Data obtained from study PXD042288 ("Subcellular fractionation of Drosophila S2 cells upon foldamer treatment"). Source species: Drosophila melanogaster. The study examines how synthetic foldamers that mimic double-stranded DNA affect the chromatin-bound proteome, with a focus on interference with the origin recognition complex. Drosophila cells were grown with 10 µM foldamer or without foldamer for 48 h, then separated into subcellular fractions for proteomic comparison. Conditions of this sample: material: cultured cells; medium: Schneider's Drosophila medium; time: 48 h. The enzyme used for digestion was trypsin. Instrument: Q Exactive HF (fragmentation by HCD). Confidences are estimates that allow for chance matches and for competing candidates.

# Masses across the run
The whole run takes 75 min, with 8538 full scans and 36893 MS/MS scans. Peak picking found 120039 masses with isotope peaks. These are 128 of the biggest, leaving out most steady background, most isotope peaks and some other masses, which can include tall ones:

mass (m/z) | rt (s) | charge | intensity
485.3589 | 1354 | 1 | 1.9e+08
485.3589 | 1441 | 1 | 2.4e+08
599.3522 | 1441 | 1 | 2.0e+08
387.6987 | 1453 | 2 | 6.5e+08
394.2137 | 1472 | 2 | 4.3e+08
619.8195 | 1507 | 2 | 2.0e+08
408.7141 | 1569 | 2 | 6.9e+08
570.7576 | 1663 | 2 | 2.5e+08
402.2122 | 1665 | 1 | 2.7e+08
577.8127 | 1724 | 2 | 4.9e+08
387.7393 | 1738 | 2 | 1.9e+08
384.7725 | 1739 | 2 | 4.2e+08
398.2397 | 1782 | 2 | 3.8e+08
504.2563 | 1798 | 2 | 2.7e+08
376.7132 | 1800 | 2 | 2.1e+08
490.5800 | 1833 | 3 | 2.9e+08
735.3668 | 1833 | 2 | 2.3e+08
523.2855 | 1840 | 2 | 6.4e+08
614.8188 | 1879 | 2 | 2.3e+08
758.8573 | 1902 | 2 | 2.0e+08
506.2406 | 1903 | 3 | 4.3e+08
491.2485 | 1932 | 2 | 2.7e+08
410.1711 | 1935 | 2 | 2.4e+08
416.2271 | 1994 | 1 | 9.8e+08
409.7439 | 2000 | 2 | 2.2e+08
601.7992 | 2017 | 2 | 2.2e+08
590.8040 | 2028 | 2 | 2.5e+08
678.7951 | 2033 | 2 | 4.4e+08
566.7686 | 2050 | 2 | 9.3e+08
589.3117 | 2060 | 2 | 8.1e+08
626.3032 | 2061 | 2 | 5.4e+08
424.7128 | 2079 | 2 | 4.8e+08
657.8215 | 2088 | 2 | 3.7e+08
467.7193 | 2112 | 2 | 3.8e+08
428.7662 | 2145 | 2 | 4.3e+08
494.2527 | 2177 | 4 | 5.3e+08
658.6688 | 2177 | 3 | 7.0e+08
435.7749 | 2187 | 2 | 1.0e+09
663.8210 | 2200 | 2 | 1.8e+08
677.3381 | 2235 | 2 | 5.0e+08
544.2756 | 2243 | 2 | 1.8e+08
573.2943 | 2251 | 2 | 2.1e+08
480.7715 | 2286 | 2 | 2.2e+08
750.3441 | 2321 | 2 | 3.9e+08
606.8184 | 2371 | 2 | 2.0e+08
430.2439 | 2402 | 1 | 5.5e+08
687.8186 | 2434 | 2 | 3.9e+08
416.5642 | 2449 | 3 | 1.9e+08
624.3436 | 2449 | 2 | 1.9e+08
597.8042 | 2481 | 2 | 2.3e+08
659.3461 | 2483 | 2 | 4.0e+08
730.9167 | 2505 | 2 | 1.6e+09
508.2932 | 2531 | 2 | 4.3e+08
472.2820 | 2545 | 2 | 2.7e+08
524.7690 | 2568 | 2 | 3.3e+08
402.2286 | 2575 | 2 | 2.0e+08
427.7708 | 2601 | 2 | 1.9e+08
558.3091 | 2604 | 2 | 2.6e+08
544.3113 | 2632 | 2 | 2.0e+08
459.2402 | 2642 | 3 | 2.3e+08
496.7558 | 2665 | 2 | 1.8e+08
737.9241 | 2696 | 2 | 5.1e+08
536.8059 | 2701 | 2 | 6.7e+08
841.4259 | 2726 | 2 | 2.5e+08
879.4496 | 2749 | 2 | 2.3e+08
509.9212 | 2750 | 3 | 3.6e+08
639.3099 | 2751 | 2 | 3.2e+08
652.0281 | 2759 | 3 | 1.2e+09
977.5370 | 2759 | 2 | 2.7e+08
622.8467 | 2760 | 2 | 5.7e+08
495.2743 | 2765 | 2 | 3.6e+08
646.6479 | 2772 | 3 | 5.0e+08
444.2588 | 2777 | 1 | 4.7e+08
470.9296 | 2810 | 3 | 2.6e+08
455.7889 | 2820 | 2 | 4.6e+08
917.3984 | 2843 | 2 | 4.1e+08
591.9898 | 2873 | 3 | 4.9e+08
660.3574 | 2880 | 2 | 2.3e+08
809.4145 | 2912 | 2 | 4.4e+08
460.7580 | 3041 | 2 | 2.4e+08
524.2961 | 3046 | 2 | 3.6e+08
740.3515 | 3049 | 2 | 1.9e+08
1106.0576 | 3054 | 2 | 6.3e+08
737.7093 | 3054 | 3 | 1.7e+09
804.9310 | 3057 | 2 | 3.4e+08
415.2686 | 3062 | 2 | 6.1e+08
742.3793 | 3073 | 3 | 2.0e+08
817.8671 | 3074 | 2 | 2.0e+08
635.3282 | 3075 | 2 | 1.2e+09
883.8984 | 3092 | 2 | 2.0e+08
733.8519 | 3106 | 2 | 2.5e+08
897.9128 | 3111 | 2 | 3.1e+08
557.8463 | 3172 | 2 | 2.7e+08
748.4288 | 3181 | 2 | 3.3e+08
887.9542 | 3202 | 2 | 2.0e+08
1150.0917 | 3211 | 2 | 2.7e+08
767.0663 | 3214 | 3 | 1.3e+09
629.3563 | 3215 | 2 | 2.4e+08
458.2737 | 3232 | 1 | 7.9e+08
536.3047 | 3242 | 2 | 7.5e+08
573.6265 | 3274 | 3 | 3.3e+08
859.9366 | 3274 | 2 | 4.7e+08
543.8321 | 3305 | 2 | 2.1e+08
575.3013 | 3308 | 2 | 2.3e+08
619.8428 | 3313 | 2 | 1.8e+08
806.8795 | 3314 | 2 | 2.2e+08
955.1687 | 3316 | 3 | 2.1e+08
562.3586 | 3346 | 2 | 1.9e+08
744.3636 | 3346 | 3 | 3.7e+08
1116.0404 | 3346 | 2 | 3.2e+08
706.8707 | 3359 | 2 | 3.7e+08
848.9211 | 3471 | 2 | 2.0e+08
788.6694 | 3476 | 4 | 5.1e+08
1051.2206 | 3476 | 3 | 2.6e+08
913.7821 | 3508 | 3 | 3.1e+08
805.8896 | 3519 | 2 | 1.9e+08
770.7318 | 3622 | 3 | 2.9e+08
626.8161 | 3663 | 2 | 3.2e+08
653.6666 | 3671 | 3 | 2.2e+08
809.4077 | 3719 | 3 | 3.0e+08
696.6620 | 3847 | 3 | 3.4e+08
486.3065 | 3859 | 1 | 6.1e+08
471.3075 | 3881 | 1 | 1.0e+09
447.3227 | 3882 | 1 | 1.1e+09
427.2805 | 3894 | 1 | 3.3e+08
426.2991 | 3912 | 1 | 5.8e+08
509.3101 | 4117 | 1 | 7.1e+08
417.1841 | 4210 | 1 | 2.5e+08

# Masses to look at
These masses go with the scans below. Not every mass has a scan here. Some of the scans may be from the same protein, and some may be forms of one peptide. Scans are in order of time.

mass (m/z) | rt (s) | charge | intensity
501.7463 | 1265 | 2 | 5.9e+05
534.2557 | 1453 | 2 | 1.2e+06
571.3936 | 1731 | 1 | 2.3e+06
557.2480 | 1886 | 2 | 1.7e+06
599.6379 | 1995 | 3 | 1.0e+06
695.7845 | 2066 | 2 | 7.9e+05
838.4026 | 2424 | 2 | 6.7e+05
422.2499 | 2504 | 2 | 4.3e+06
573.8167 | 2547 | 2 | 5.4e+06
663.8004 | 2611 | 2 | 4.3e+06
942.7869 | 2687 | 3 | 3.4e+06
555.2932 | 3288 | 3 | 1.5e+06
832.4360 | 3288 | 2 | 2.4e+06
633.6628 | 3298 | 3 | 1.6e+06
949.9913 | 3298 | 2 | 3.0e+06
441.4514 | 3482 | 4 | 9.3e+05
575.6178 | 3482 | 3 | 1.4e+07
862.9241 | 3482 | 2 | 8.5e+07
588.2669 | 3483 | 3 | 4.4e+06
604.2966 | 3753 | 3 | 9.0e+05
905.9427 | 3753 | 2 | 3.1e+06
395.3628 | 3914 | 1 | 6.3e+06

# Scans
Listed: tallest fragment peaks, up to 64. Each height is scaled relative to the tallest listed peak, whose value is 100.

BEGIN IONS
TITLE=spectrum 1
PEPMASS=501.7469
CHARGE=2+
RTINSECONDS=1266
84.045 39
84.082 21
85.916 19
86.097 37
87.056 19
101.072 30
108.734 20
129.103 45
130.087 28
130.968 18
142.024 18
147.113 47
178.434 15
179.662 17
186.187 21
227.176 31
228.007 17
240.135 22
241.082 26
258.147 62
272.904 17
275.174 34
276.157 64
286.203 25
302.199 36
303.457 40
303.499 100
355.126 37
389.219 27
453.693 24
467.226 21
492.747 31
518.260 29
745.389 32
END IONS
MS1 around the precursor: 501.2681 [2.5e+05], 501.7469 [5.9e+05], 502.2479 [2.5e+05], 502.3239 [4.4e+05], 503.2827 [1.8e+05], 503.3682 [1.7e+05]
Explained peaks:
147.11 y1 +K
275.17 y2 +Q
389.22 y3 +N
518.26 y4 +E
745.39 y6 +NL
129.10 y1-H2O
130.09 y1-NH3
258.15 y2-NH3
241.08 b2-NH3
355.13 b3-NH3
467.23 b4-H2O
101.07 a1
492.75 parent-H2O 2+
84.05 Imm-E-H2O
84.08 Imm-K-NH3
86.10 Imm-L/I
87.06 Imm-N
Likeliest peptide: QENLENQK
Confidence: near certain, 99%
Runners-up: none in contention
From: Kinesin heavy chain (Khc, P17210)

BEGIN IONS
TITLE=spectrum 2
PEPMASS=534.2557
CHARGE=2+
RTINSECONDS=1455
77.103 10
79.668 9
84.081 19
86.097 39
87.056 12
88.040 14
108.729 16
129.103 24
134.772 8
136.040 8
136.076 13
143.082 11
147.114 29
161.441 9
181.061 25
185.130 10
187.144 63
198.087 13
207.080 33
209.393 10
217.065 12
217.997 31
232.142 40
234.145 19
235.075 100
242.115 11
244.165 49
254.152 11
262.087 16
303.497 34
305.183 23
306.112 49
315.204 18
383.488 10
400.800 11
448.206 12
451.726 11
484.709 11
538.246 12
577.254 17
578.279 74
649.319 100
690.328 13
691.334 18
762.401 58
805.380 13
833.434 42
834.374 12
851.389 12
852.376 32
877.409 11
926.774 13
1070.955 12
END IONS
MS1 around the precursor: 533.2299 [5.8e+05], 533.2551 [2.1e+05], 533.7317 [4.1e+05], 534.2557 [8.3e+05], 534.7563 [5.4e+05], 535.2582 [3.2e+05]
Explained peaks:
147.11 y1 +K
234.15 y2 +S
305.18 y3 +A
578.28 y6 +GTD
649.32 y7 +A
762.40 y8 +L
833.43 y9 +A
235.08 b2 +M(+15.99)S
306.11 b3 +A
834.37 b9
129.10 y1-H2O
217.07 b2-H2O
242.12 b3-CH4SO
207.08 a2
185.13 internal AL
84.08 Imm-K-NH3
86.10 Imm-L/I
88.04 Imm-D
Likeliest peptide: M(+15.99)SALAGTDASK
Confidence: near certain, 99%
Runners-up: none in contention
From: Kinesin heavy chain (Khc, P17210)

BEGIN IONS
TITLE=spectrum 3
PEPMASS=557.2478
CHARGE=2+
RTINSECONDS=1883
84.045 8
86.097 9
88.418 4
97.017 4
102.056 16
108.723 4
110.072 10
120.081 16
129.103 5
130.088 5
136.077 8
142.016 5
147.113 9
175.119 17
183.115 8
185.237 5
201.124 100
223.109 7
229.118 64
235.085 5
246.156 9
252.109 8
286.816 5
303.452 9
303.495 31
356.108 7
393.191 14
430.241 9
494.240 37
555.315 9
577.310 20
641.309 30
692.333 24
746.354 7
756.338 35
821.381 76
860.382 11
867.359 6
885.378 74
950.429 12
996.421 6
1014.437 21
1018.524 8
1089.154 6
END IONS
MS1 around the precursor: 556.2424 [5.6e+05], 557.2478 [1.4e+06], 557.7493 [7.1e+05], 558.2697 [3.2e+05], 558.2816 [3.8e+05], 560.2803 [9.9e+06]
Explained peaks:
175.12 y1 +R
246.16 y2 +A
393.19 y3 +M(+15.99)
494.24 y4 +T
641.31 y5 +F
756.34 y6 +D
885.38 y7 +E
229.12 b2 +VE
430.24 y4-CH4SO
577.31 y5-CH4SO
692.33 y6-CH4SO
821.38 y7-CH4SO
950.43 y8-CH4SO
201.12 a2
84.05 Imm-E-H2O
102.06 Imm-E
120.08 Imm-F
Likeliest peptide: VEEDFTM(+15.99)AR
Confidence: near certain, 99%
Runners-up: none in contention
From: Kinesin heavy chain (Khc, P17210)

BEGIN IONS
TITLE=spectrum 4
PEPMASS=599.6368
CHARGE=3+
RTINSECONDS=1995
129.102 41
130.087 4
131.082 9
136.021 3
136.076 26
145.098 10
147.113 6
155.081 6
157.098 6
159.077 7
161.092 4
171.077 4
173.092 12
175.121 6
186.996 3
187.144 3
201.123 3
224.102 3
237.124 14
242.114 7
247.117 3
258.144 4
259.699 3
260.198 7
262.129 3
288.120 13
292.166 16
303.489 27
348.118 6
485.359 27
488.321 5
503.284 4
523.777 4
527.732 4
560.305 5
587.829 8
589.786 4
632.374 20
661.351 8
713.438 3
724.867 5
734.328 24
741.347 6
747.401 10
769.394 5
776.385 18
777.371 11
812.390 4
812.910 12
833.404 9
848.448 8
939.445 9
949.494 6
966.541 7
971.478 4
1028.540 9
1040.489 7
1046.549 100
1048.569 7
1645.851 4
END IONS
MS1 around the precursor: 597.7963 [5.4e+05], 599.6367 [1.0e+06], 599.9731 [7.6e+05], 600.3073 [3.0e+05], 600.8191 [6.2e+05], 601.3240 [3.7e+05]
Explained peaks:
175.12 y1 +R
488.32 y4 +TVL
632.37 y6 +GS
747.40 y7 +D
848.45 y8 +T
949.49 y9 +T
1046.55 y10 +P
523.78 y10 2+
587.83 y11 2+ +K
769.39 y14 2+ +AEY
812.91 y15 2+ +S
173.09 b2 +AT
1028.54 y10-H2O
724.87 y13-H2O 2+
155.08 b2-H2O
242.11 b3-H2O
734.33 b7-NH3
145.10 a2
131.08 internal SA-CO
159.08 internal SA
201.12 internal TV
288.12 internal SAE
292.17 internal YK
136.08 Imm-Y
Likeliest peptide: ATSAEYKPTTDGSTVLR
Confidence: near certain, 99%
Runners-up: none in contention
From: LD12265p (Snx21, Q9VQG1)
Probable second peptide in the scan: GVTYDTGGADIK [z=2] - y1 147.11, b2 157.10, b3 258.14, y2 260.20, y5 503.28, y6 560.31, y7 661.35, y9 939.45, y10 1040.49

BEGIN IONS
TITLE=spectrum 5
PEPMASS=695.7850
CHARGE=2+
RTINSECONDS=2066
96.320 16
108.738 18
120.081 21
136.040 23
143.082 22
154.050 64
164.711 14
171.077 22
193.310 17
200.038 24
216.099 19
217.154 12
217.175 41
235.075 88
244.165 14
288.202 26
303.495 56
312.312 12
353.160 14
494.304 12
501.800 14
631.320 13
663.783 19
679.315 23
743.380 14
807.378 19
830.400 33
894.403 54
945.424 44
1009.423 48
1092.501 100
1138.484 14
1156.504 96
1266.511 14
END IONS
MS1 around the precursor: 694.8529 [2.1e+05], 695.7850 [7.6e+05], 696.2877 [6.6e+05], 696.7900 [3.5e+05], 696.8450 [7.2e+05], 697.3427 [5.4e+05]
Explained peaks:
288.20 y2 +LR
679.32 y5 +M(+15.99)DE
807.38 y6 +Q
894.40 y7 +S
1009.42 y8 +D
1156.50 y9 +F
235.08 b2 +SM(+15.99)
830.40 y7-CH4SO
1092.50 y9-CH4SO
1138.48 y9-H2O
171.08 b2-CH4SO
663.78 parent-CH4SO 2+
120.08 Imm-F
Likeliest peptide: SM(+15.99)FDSQM(+15.99)DELR
Confidence: near certain, 99%
Runners-up: none in contention
From: Kinesin heavy chain (Khc, P17210)

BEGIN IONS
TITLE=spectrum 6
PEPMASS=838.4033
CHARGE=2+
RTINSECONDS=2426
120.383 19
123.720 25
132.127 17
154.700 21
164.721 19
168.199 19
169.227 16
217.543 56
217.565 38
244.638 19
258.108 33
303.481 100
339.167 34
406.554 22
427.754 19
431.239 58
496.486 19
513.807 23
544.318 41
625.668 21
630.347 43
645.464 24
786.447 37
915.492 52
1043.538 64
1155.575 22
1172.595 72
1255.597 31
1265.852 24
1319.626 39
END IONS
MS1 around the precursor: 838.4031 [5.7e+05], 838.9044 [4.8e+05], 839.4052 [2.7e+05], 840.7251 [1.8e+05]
Explained peaks:
431.24 y4
544.32 y5 +I
786.45 y7 +EL
915.49 y8 +E
1043.54 y9 +Q
1172.60 y10 +E
1319.63 y11 +M(+15.99)
258.11 b2 +EQ
1155.58 y10-NH3
339.17 b3-H2O
Likeliest peptide: EQVM(+15.99)EQEELIANAR
Confidence: near certain, 99%
Runners-up: none in contention
From: Kinesin heavy chain (Khc, P17210)

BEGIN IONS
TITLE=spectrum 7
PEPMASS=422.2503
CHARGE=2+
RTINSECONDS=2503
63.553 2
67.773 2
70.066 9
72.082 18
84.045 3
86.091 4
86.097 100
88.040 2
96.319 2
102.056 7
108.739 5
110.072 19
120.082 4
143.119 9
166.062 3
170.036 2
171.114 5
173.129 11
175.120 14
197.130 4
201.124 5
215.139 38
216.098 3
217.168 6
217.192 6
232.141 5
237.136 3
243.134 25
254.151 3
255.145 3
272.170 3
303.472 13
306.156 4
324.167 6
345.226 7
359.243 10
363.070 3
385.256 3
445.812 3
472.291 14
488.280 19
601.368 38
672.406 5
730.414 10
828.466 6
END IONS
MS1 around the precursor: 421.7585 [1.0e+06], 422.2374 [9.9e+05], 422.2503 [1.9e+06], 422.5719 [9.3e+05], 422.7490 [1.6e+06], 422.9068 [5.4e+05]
Explained peaks:
175.12 y1 +R
359.24 y3 +LA
488.28 y4 +E
601.37 y5 +I
730.41 y6 +E
243.13 b2 +LE
215.14 a2
84.05 Imm-E-H2O
86.10 Imm-L/I
102.06 Imm-E
Likeliest peptide: LEIELAR
Confidence: near certain, 98%
Runners-up: none in contention
From: Kinesin heavy chain (Khc, P17210)

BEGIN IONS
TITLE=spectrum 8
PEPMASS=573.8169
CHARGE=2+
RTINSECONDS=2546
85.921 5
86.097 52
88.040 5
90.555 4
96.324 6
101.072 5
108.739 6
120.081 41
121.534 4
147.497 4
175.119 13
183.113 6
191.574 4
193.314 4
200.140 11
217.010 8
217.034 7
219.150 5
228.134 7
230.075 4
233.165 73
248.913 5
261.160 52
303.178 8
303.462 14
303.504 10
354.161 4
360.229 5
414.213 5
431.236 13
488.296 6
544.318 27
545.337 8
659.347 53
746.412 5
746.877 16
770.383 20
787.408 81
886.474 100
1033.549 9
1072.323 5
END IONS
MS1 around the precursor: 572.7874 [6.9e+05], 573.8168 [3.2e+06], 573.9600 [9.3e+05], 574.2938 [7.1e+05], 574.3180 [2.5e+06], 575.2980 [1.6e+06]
Explained peaks:
175.12 y1 +R
303.18 y2 +Q
431.24 y3 +Q
544.32 y4 +L
659.35 y5 +D
787.41 y6 +Q
886.47 y7 +V
1033.55 y8 +F
261.16 b2 +LF
360.23 b3 +V
414.21 y3-NH3
770.38 y6-NH3
233.17 a2
200.14 internal VQ-CO
228.13 internal VQ
86.10 Imm-L/I
88.04 Imm-D
101.07 Imm-Q
120.08 Imm-F
Likeliest peptide: LFVQDLQQR
Confidence: near certain, 99%
Runners-up: none in contention
From: Kinesin heavy chain (Khc, P17210)

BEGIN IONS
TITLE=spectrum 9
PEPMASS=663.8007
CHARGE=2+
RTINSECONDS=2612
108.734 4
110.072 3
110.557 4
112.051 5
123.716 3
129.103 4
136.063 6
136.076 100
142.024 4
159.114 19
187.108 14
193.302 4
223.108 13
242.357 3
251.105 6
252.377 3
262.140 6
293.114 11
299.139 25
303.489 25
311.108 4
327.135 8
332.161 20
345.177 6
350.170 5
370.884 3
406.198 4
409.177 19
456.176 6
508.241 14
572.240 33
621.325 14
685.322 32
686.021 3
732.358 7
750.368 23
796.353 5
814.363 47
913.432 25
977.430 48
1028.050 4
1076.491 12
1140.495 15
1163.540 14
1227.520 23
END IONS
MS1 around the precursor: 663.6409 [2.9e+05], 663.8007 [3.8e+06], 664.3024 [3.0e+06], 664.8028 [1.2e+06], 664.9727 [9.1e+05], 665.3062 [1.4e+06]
Explained peaks:
262.14 y2 +DK
409.18 y3 +M(+15.99)
572.24 y4 +Y
685.32 y5 +I
814.36 y6 +E
977.43 y7 +Y
1140.50 y8 +Y
1227.52 y9 +S
187.11 b2 +VS
350.17 b3 +Y
129.10 y1-H2O
345.18 y3-CH4SO
508.24 y4-CH4SO
621.33 y5-CH4SO
750.37 y6-CH4SO
796.35 y6-H2O
913.43 y7-CH4SO
1076.49 y8-CH4SO
332.16 b3-H2O
159.11 a2
223.11 internal SY-CO
251.11 internal SY
293.11 internal YE
299.14 internal YY-CO
311.11 internal YM(+15.99)
327.14 internal YY
406.20 internal YEI
456.18 internal YYE
136.08 Imm-Y
Likeliest peptide: VSYYEIYM(+15.99)DK
Confidence: near certain, 99%
Runners-up: none in contention
From: Kinesin heavy chain (Khc, P17210)

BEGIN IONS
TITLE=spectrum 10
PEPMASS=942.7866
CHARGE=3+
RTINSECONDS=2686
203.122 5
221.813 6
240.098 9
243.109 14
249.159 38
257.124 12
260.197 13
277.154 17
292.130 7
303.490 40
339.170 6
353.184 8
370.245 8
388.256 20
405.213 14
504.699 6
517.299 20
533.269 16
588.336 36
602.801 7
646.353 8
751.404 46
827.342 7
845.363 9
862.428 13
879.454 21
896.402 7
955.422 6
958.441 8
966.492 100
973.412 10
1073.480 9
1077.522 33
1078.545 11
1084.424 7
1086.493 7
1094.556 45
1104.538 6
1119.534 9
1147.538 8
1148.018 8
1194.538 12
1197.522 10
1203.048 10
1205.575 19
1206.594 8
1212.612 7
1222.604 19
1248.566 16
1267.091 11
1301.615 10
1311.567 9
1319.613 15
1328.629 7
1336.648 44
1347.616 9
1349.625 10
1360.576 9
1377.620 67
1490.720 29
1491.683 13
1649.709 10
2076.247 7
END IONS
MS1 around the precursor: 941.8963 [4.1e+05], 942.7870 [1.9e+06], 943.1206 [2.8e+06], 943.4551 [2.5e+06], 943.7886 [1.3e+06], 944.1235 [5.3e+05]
Explained peaks:
260.20 y2 +LK
388.26 y3 +Q
517.30 y4 +E
588.34 y5 +A
751.40 y6 +Y
879.45 y7 +Q
966.49 y8 +S
1094.56 y9 +Q
1222.60 y10 +Q
1336.65 y11 +N
1147.54 y19 2+
277.15 b2 +LY
405.21 b3 +Q
533.27 b4 +Q
646.35 b5 +L
1119.53 b9
1248.57 b10 +E
1377.62 b11 +E
1490.72 b12 +I
370.25 y3-H2O
862.43 y7-NH3
1077.52 y9-NH3
1205.58 y10-NH3
602.80 y10-H2O 2+
1319.61 y11-NH3
1203.05 y20-NH3 2+
1267.09 y21-NH3 2+
1360.58 b11-NH3
249.16 a2
1349.63 a11
243.11 internal NQ
257.12 internal QQ
292.13 internal YQ
Likeliest peptide: LYQQLDDKDEEINQQSQYAEQLK
Confidence: near certain, 99%
Runners-up: none in contention
From: Kinesin heavy chain (Khc, P17210)

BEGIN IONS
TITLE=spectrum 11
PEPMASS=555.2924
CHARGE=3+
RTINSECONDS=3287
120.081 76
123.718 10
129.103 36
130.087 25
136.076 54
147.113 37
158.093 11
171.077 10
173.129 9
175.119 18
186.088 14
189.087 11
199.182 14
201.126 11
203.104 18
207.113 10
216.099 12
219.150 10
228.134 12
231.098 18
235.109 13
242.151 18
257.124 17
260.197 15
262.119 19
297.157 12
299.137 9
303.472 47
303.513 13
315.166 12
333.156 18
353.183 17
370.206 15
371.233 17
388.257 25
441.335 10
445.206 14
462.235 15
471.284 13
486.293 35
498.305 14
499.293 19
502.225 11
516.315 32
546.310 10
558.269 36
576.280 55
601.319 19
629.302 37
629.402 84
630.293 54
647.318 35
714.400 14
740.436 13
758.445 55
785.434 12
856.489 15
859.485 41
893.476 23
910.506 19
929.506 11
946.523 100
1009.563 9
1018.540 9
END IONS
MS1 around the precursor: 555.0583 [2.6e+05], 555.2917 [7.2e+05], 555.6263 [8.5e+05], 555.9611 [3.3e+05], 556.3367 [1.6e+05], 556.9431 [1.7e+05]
Explained peaks:
147.11 y1 +K
260.20 y2 +L
388.26 y3 +Q
516.32 y4 +Q
629.40 y5 +L
758.45 y6 +E
859.49 y7 +T
946.52 y8 +S
216.10 b2 +QS
315.17 b3 +V
462.24 b4 +F
576.28 b5 +N
647.32 b6 +A
129.10 y1-H2O
130.09 y1-NH3
371.23 y3-NH3
498.31 y4-H2O
499.29 y4-NH3
740.44 y6-H2O
929.51 y8-NH3
297.16 b3-H2O
445.21 b4-NH3
558.27 b5-H2O
629.30 b6-H2O
630.29 b6-NH3
158.09 internal NA-CO
171.08 internal ST-H2O
186.09 internal NA
189.09 internal ST
203.10 internal TE-CO
231.10 internal TE
242.15 internal LQ
257.12 internal QQ
262.12 internal FN
333.16 internal FNA
120.08 Imm-F
Likeliest peptide: QSVFNAASTELQQLK
Confidence: near certain, 99%
Runners-up: none in contention
From: Kinesin heavy chain (Khc, P17210)

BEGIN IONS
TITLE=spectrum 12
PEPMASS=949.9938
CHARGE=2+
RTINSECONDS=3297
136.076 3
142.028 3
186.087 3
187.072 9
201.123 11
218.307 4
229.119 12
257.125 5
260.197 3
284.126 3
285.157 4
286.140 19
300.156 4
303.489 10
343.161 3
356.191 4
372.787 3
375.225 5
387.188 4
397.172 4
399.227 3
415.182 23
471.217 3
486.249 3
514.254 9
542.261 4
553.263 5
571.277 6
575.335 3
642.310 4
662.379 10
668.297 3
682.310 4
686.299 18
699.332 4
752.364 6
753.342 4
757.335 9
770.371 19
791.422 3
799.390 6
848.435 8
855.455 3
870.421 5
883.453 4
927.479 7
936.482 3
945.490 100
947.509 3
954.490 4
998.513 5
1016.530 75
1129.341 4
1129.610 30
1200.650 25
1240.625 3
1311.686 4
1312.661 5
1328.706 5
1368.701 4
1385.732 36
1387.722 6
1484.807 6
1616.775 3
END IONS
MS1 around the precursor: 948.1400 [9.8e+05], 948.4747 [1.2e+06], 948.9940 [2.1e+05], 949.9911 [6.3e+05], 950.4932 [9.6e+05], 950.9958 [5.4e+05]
Explained peaks:
260.20 y2 +LK
375.23 y3 +D
575.34 y5 +SI
662.38 y6 +S
791.42 y7 +E
848.44 y8 +G
945.49 y9 +P
1016.53 y10 +A
1129.61 y11 +I
1200.65 y12 +A
1328.71 y13 +Q
1385.73 y14 +G
1484.81 y15 +V
229.12 b2 +DL
286.14 b3 +G
415.18 b4 +E
514.25 b5 +V
571.28 b6 +G
699.33 b7 +Q
770.37 b8 +A
883.45 b9 +I
954.49 b10 +A
927.48 y9-H2O
998.51 y10-H2O
1311.69 y13-NH3
1368.70 y14-NH3
397.17 b4-H2O
553.26 b6-H2O
682.31 b7-NH3
752.36 b8-H2O
753.34 b8-NH3
936.48 b10-H2O
201.12 a2
387.19 a4
855.46 a9
186.09 internal GQ
187.07 internal GE
257.13 internal GQA
284.13 internal PGE
285.16 internal VGQ
300.16 internal LGE
343.16 internal GEVG
356.19 internal VGQA
399.23 internal LGEV
Likeliest peptide: DLGEVGQAIAPGESSIDLK
Confidence: near certain, 99%
Runners-up: none in contention
From: Kinesin heavy chain (Khc, P17210)

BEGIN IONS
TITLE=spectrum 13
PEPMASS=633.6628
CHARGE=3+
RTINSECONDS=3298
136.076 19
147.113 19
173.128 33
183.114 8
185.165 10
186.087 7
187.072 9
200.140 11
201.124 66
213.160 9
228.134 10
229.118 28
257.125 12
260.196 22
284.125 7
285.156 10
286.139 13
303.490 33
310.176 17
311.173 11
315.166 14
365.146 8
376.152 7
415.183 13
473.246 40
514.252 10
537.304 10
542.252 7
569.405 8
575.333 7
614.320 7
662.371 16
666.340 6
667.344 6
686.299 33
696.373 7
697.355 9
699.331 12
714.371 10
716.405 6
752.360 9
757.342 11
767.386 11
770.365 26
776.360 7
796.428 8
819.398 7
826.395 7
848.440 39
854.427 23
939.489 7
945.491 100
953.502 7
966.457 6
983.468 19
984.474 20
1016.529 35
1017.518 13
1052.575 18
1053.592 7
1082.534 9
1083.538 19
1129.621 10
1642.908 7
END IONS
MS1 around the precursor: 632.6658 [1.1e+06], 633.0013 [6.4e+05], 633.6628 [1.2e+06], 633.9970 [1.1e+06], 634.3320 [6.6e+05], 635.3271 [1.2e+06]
Same neutral mass as scan 12, in a different charge state and at about the same time. The peaks in common include that scan's b8, y2, y5, y6, y8, y9, y10 and y11.
Explained peaks:
147.11 y1 +K
260.20 y2 +L
575.33 y5 +SID
662.37 y6 +S
848.44 y8 +GE
945.49 y9 +P
473.25 y9 2+
1016.53 y10 +A
1129.62 y11 +I
229.12 b2 +DL
286.14 b3 +G
415.18 b4 +E
514.25 b5 +V
699.33 b7 +GQ
770.37 b8 +A
752.36 b8-H2O
201.12 a2
186.09 internal GQ
187.07 internal GE
257.13 internal GQA
284.13 internal PGE
285.16 internal VGQ
Likeliest peptide: DLGEVGQAIAPGESSIDLK
Confidence: near certain, 99%
Runners-up: none in contention
From: Kinesin heavy chain (Khc, P17210)
Probable second peptide in the scan: SLNLTQGVVESTENIYK [z=3] - y2 310.18, b3 315.17, y4 537.30, y7 854.43, y8 983.47, y9 1082.53

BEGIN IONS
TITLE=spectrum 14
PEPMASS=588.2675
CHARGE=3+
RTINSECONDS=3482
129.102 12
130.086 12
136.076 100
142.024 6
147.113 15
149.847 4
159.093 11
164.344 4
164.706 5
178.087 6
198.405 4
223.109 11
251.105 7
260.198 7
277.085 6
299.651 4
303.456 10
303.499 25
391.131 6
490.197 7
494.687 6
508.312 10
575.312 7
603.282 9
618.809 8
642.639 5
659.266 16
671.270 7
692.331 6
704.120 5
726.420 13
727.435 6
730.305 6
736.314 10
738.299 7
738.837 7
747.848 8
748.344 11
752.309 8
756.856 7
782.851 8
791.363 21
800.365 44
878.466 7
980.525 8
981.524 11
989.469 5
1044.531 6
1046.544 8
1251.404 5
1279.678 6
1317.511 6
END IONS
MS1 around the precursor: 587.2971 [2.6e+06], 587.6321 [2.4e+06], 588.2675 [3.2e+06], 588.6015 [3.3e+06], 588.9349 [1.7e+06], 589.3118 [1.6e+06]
Explained peaks:
147.11 y1 +K
260.20 y2 +I
575.31 y4 +EW
692.33 y11 2+
756.86 y12 2+ +E
800.37 y13 2+ +S
251.11 b2 +YS
1317.51 b11
129.10 y1-H2O
130.09 y1-NH3
747.85 y12-H2O 2+
748.34 y12-NH3 2+
791.36 y13-H2O 2+
223.11 a2
136.08 Imm-Y
159.09 Imm-W
Likeliest peptide: YSEELAQESLEWIK + a calcium ion in place of two protons (+37.947 Da) (site open)
Confidence: very likely, 90%
Runners-up: none in contention
From: Transgelin (Chd64, Q9VZI1)

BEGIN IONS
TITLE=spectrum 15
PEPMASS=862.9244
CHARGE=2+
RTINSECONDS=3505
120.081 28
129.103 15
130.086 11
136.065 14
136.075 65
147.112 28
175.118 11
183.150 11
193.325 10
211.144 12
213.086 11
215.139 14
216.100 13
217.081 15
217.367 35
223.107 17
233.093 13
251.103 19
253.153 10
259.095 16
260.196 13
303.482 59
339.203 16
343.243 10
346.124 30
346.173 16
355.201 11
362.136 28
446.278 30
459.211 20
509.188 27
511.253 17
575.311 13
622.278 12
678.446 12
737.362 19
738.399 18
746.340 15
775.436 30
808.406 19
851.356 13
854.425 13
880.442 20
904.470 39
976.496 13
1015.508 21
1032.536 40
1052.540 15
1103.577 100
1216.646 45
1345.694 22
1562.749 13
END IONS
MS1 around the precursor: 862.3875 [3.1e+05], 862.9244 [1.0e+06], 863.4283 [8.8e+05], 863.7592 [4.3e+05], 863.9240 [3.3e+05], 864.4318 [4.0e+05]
Compared with scan 14, this peptide measures about 37.95 Da lighter. The peaks in common include scan 14's b2, y1, y2 and y4.
Explained peaks:
147.11 y1 +K
260.20 y2 +I
446.28 y3 +W
575.31 y4 +E
775.44 y6 +SL
904.47 y7 +E
1032.54 y8 +Q
1103.58 y9 +A
1216.65 y10 +L
1345.69 y11 +E
251.10 b2 +YS
509.19 b4 +EE
622.28 b5 +L
129.10 y1-H2O
130.09 y1-NH3
1015.51 y8-NH3
233.09 b2-H2O
362.14 b3-H2O
223.11 a2
854.43 parent-NH3 2+
217.08 internal SE
346.12 internal SEE
459.21 internal SEEL
136.08 Imm-Y
Likeliest peptide: YSEELAQESLEWIK
Confidence: near certain, 99%
Runners-up: none in contention
From: Transgelin (Chd64, Q9VZI1)

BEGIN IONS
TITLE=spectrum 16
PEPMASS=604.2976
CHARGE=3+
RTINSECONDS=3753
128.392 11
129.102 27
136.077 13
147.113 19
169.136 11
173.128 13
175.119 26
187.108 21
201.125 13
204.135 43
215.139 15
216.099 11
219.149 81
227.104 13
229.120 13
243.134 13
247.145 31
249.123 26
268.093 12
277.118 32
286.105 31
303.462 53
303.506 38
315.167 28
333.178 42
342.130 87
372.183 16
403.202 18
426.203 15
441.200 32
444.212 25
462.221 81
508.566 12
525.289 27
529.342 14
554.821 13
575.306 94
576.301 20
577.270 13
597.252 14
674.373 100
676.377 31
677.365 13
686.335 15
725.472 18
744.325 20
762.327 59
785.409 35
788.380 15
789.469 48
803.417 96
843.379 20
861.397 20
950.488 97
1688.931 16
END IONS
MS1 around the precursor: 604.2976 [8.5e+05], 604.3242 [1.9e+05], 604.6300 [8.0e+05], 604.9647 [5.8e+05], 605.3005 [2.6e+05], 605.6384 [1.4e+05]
Explained peaks:
147.11 y1 +K
204.14 y2 +G
333.18 y3 +E
462.22 y4 +E
575.31 y5 +I
674.37 y6 +V
803.42 y7 +E
950.49 y8 +F
247.15 b2 +FV
762.33 b7
861.40 b8 +V
129.10 y1-H2O
187.11 y2-NH3
315.17 y3-H2O
444.21 y4-H2O
785.41 y7-H2O
403.20 b4-H2O
744.33 b7-H2O
219.15 a2
201.13 internal EV-CO
215.14 internal IE-CO
227.10 internal PE
229.12 internal EV
243.13 internal IE
249.12 internal FE-CO
277.12 internal FE
342.13 internal PED
441.20 internal PEDV
Likeliest peptide: FVSSPEDVFEVIEEGK
Confidence: near certain, 99%
Runners-up: none in contention
From: Kinesin heavy chain (Khc, P17210)

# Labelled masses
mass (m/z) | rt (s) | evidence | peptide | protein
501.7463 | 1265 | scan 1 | QENLENQK | Khc
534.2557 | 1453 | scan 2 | M(+15.99)SALAGTDASK | Khc
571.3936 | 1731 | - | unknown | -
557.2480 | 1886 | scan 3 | VEEDFTM(+15.99)AR | Khc
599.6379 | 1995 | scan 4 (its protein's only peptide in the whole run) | ATSAEYKPTTDGSTVLR | Snx21 (rests on one peptide)
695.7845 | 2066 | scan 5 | SM(+15.99)FDSQM(+15.99)DELR | Khc
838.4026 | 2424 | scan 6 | EQVM(+15.99)EQEELIANAR | Khc
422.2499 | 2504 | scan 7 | LEIELAR | Khc
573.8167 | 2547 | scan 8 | LFVQDLQQR | Khc
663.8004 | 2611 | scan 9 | VSYYEIYM(+15.99)DK | Khc
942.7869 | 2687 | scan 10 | LYQQLDDKDEEINQQSQYAEQLK | Khc
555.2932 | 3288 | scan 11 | QSVFNAASTELQQLK | Khc
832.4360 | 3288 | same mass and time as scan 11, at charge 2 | QSVFNAASTELQQLK | Khc
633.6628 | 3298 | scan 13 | DLGEVGQAIAPGESSIDLK | Khc
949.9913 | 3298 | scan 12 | DLGEVGQAIAPGESSIDLK | Khc
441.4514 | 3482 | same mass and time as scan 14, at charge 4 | YSEELAQESLEWIK and a calcium ion in place of two protons (+37.947 Da), position not fixed by the fragments | Chd64
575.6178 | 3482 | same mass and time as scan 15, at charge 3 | YSEELAQESLEWIK | Chd64
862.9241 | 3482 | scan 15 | YSEELAQESLEWIK | Chd64
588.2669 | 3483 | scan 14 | YSEELAQESLEWIK with a calcium ion in place of two protons (+37.947 Da); the site is not settled | Chd64
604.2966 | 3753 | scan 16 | FVSSPEDVFEVIEEGK | Khc
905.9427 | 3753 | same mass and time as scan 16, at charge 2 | FVSSPEDVFEVIEEGK | Khc
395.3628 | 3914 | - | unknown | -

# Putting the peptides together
- Scans 1, 2, 3, 5, 6, 7, 8, 9, 10, 11, 12, 13 and 16: 12 peptides of Kinesin heavy chain (Khc, P17210). These scans cover residues 139-148, 179-194, 221-228, 369-375, 444-480, 543-557, 577-615, 720-730 and 823-831 of its 975 residues.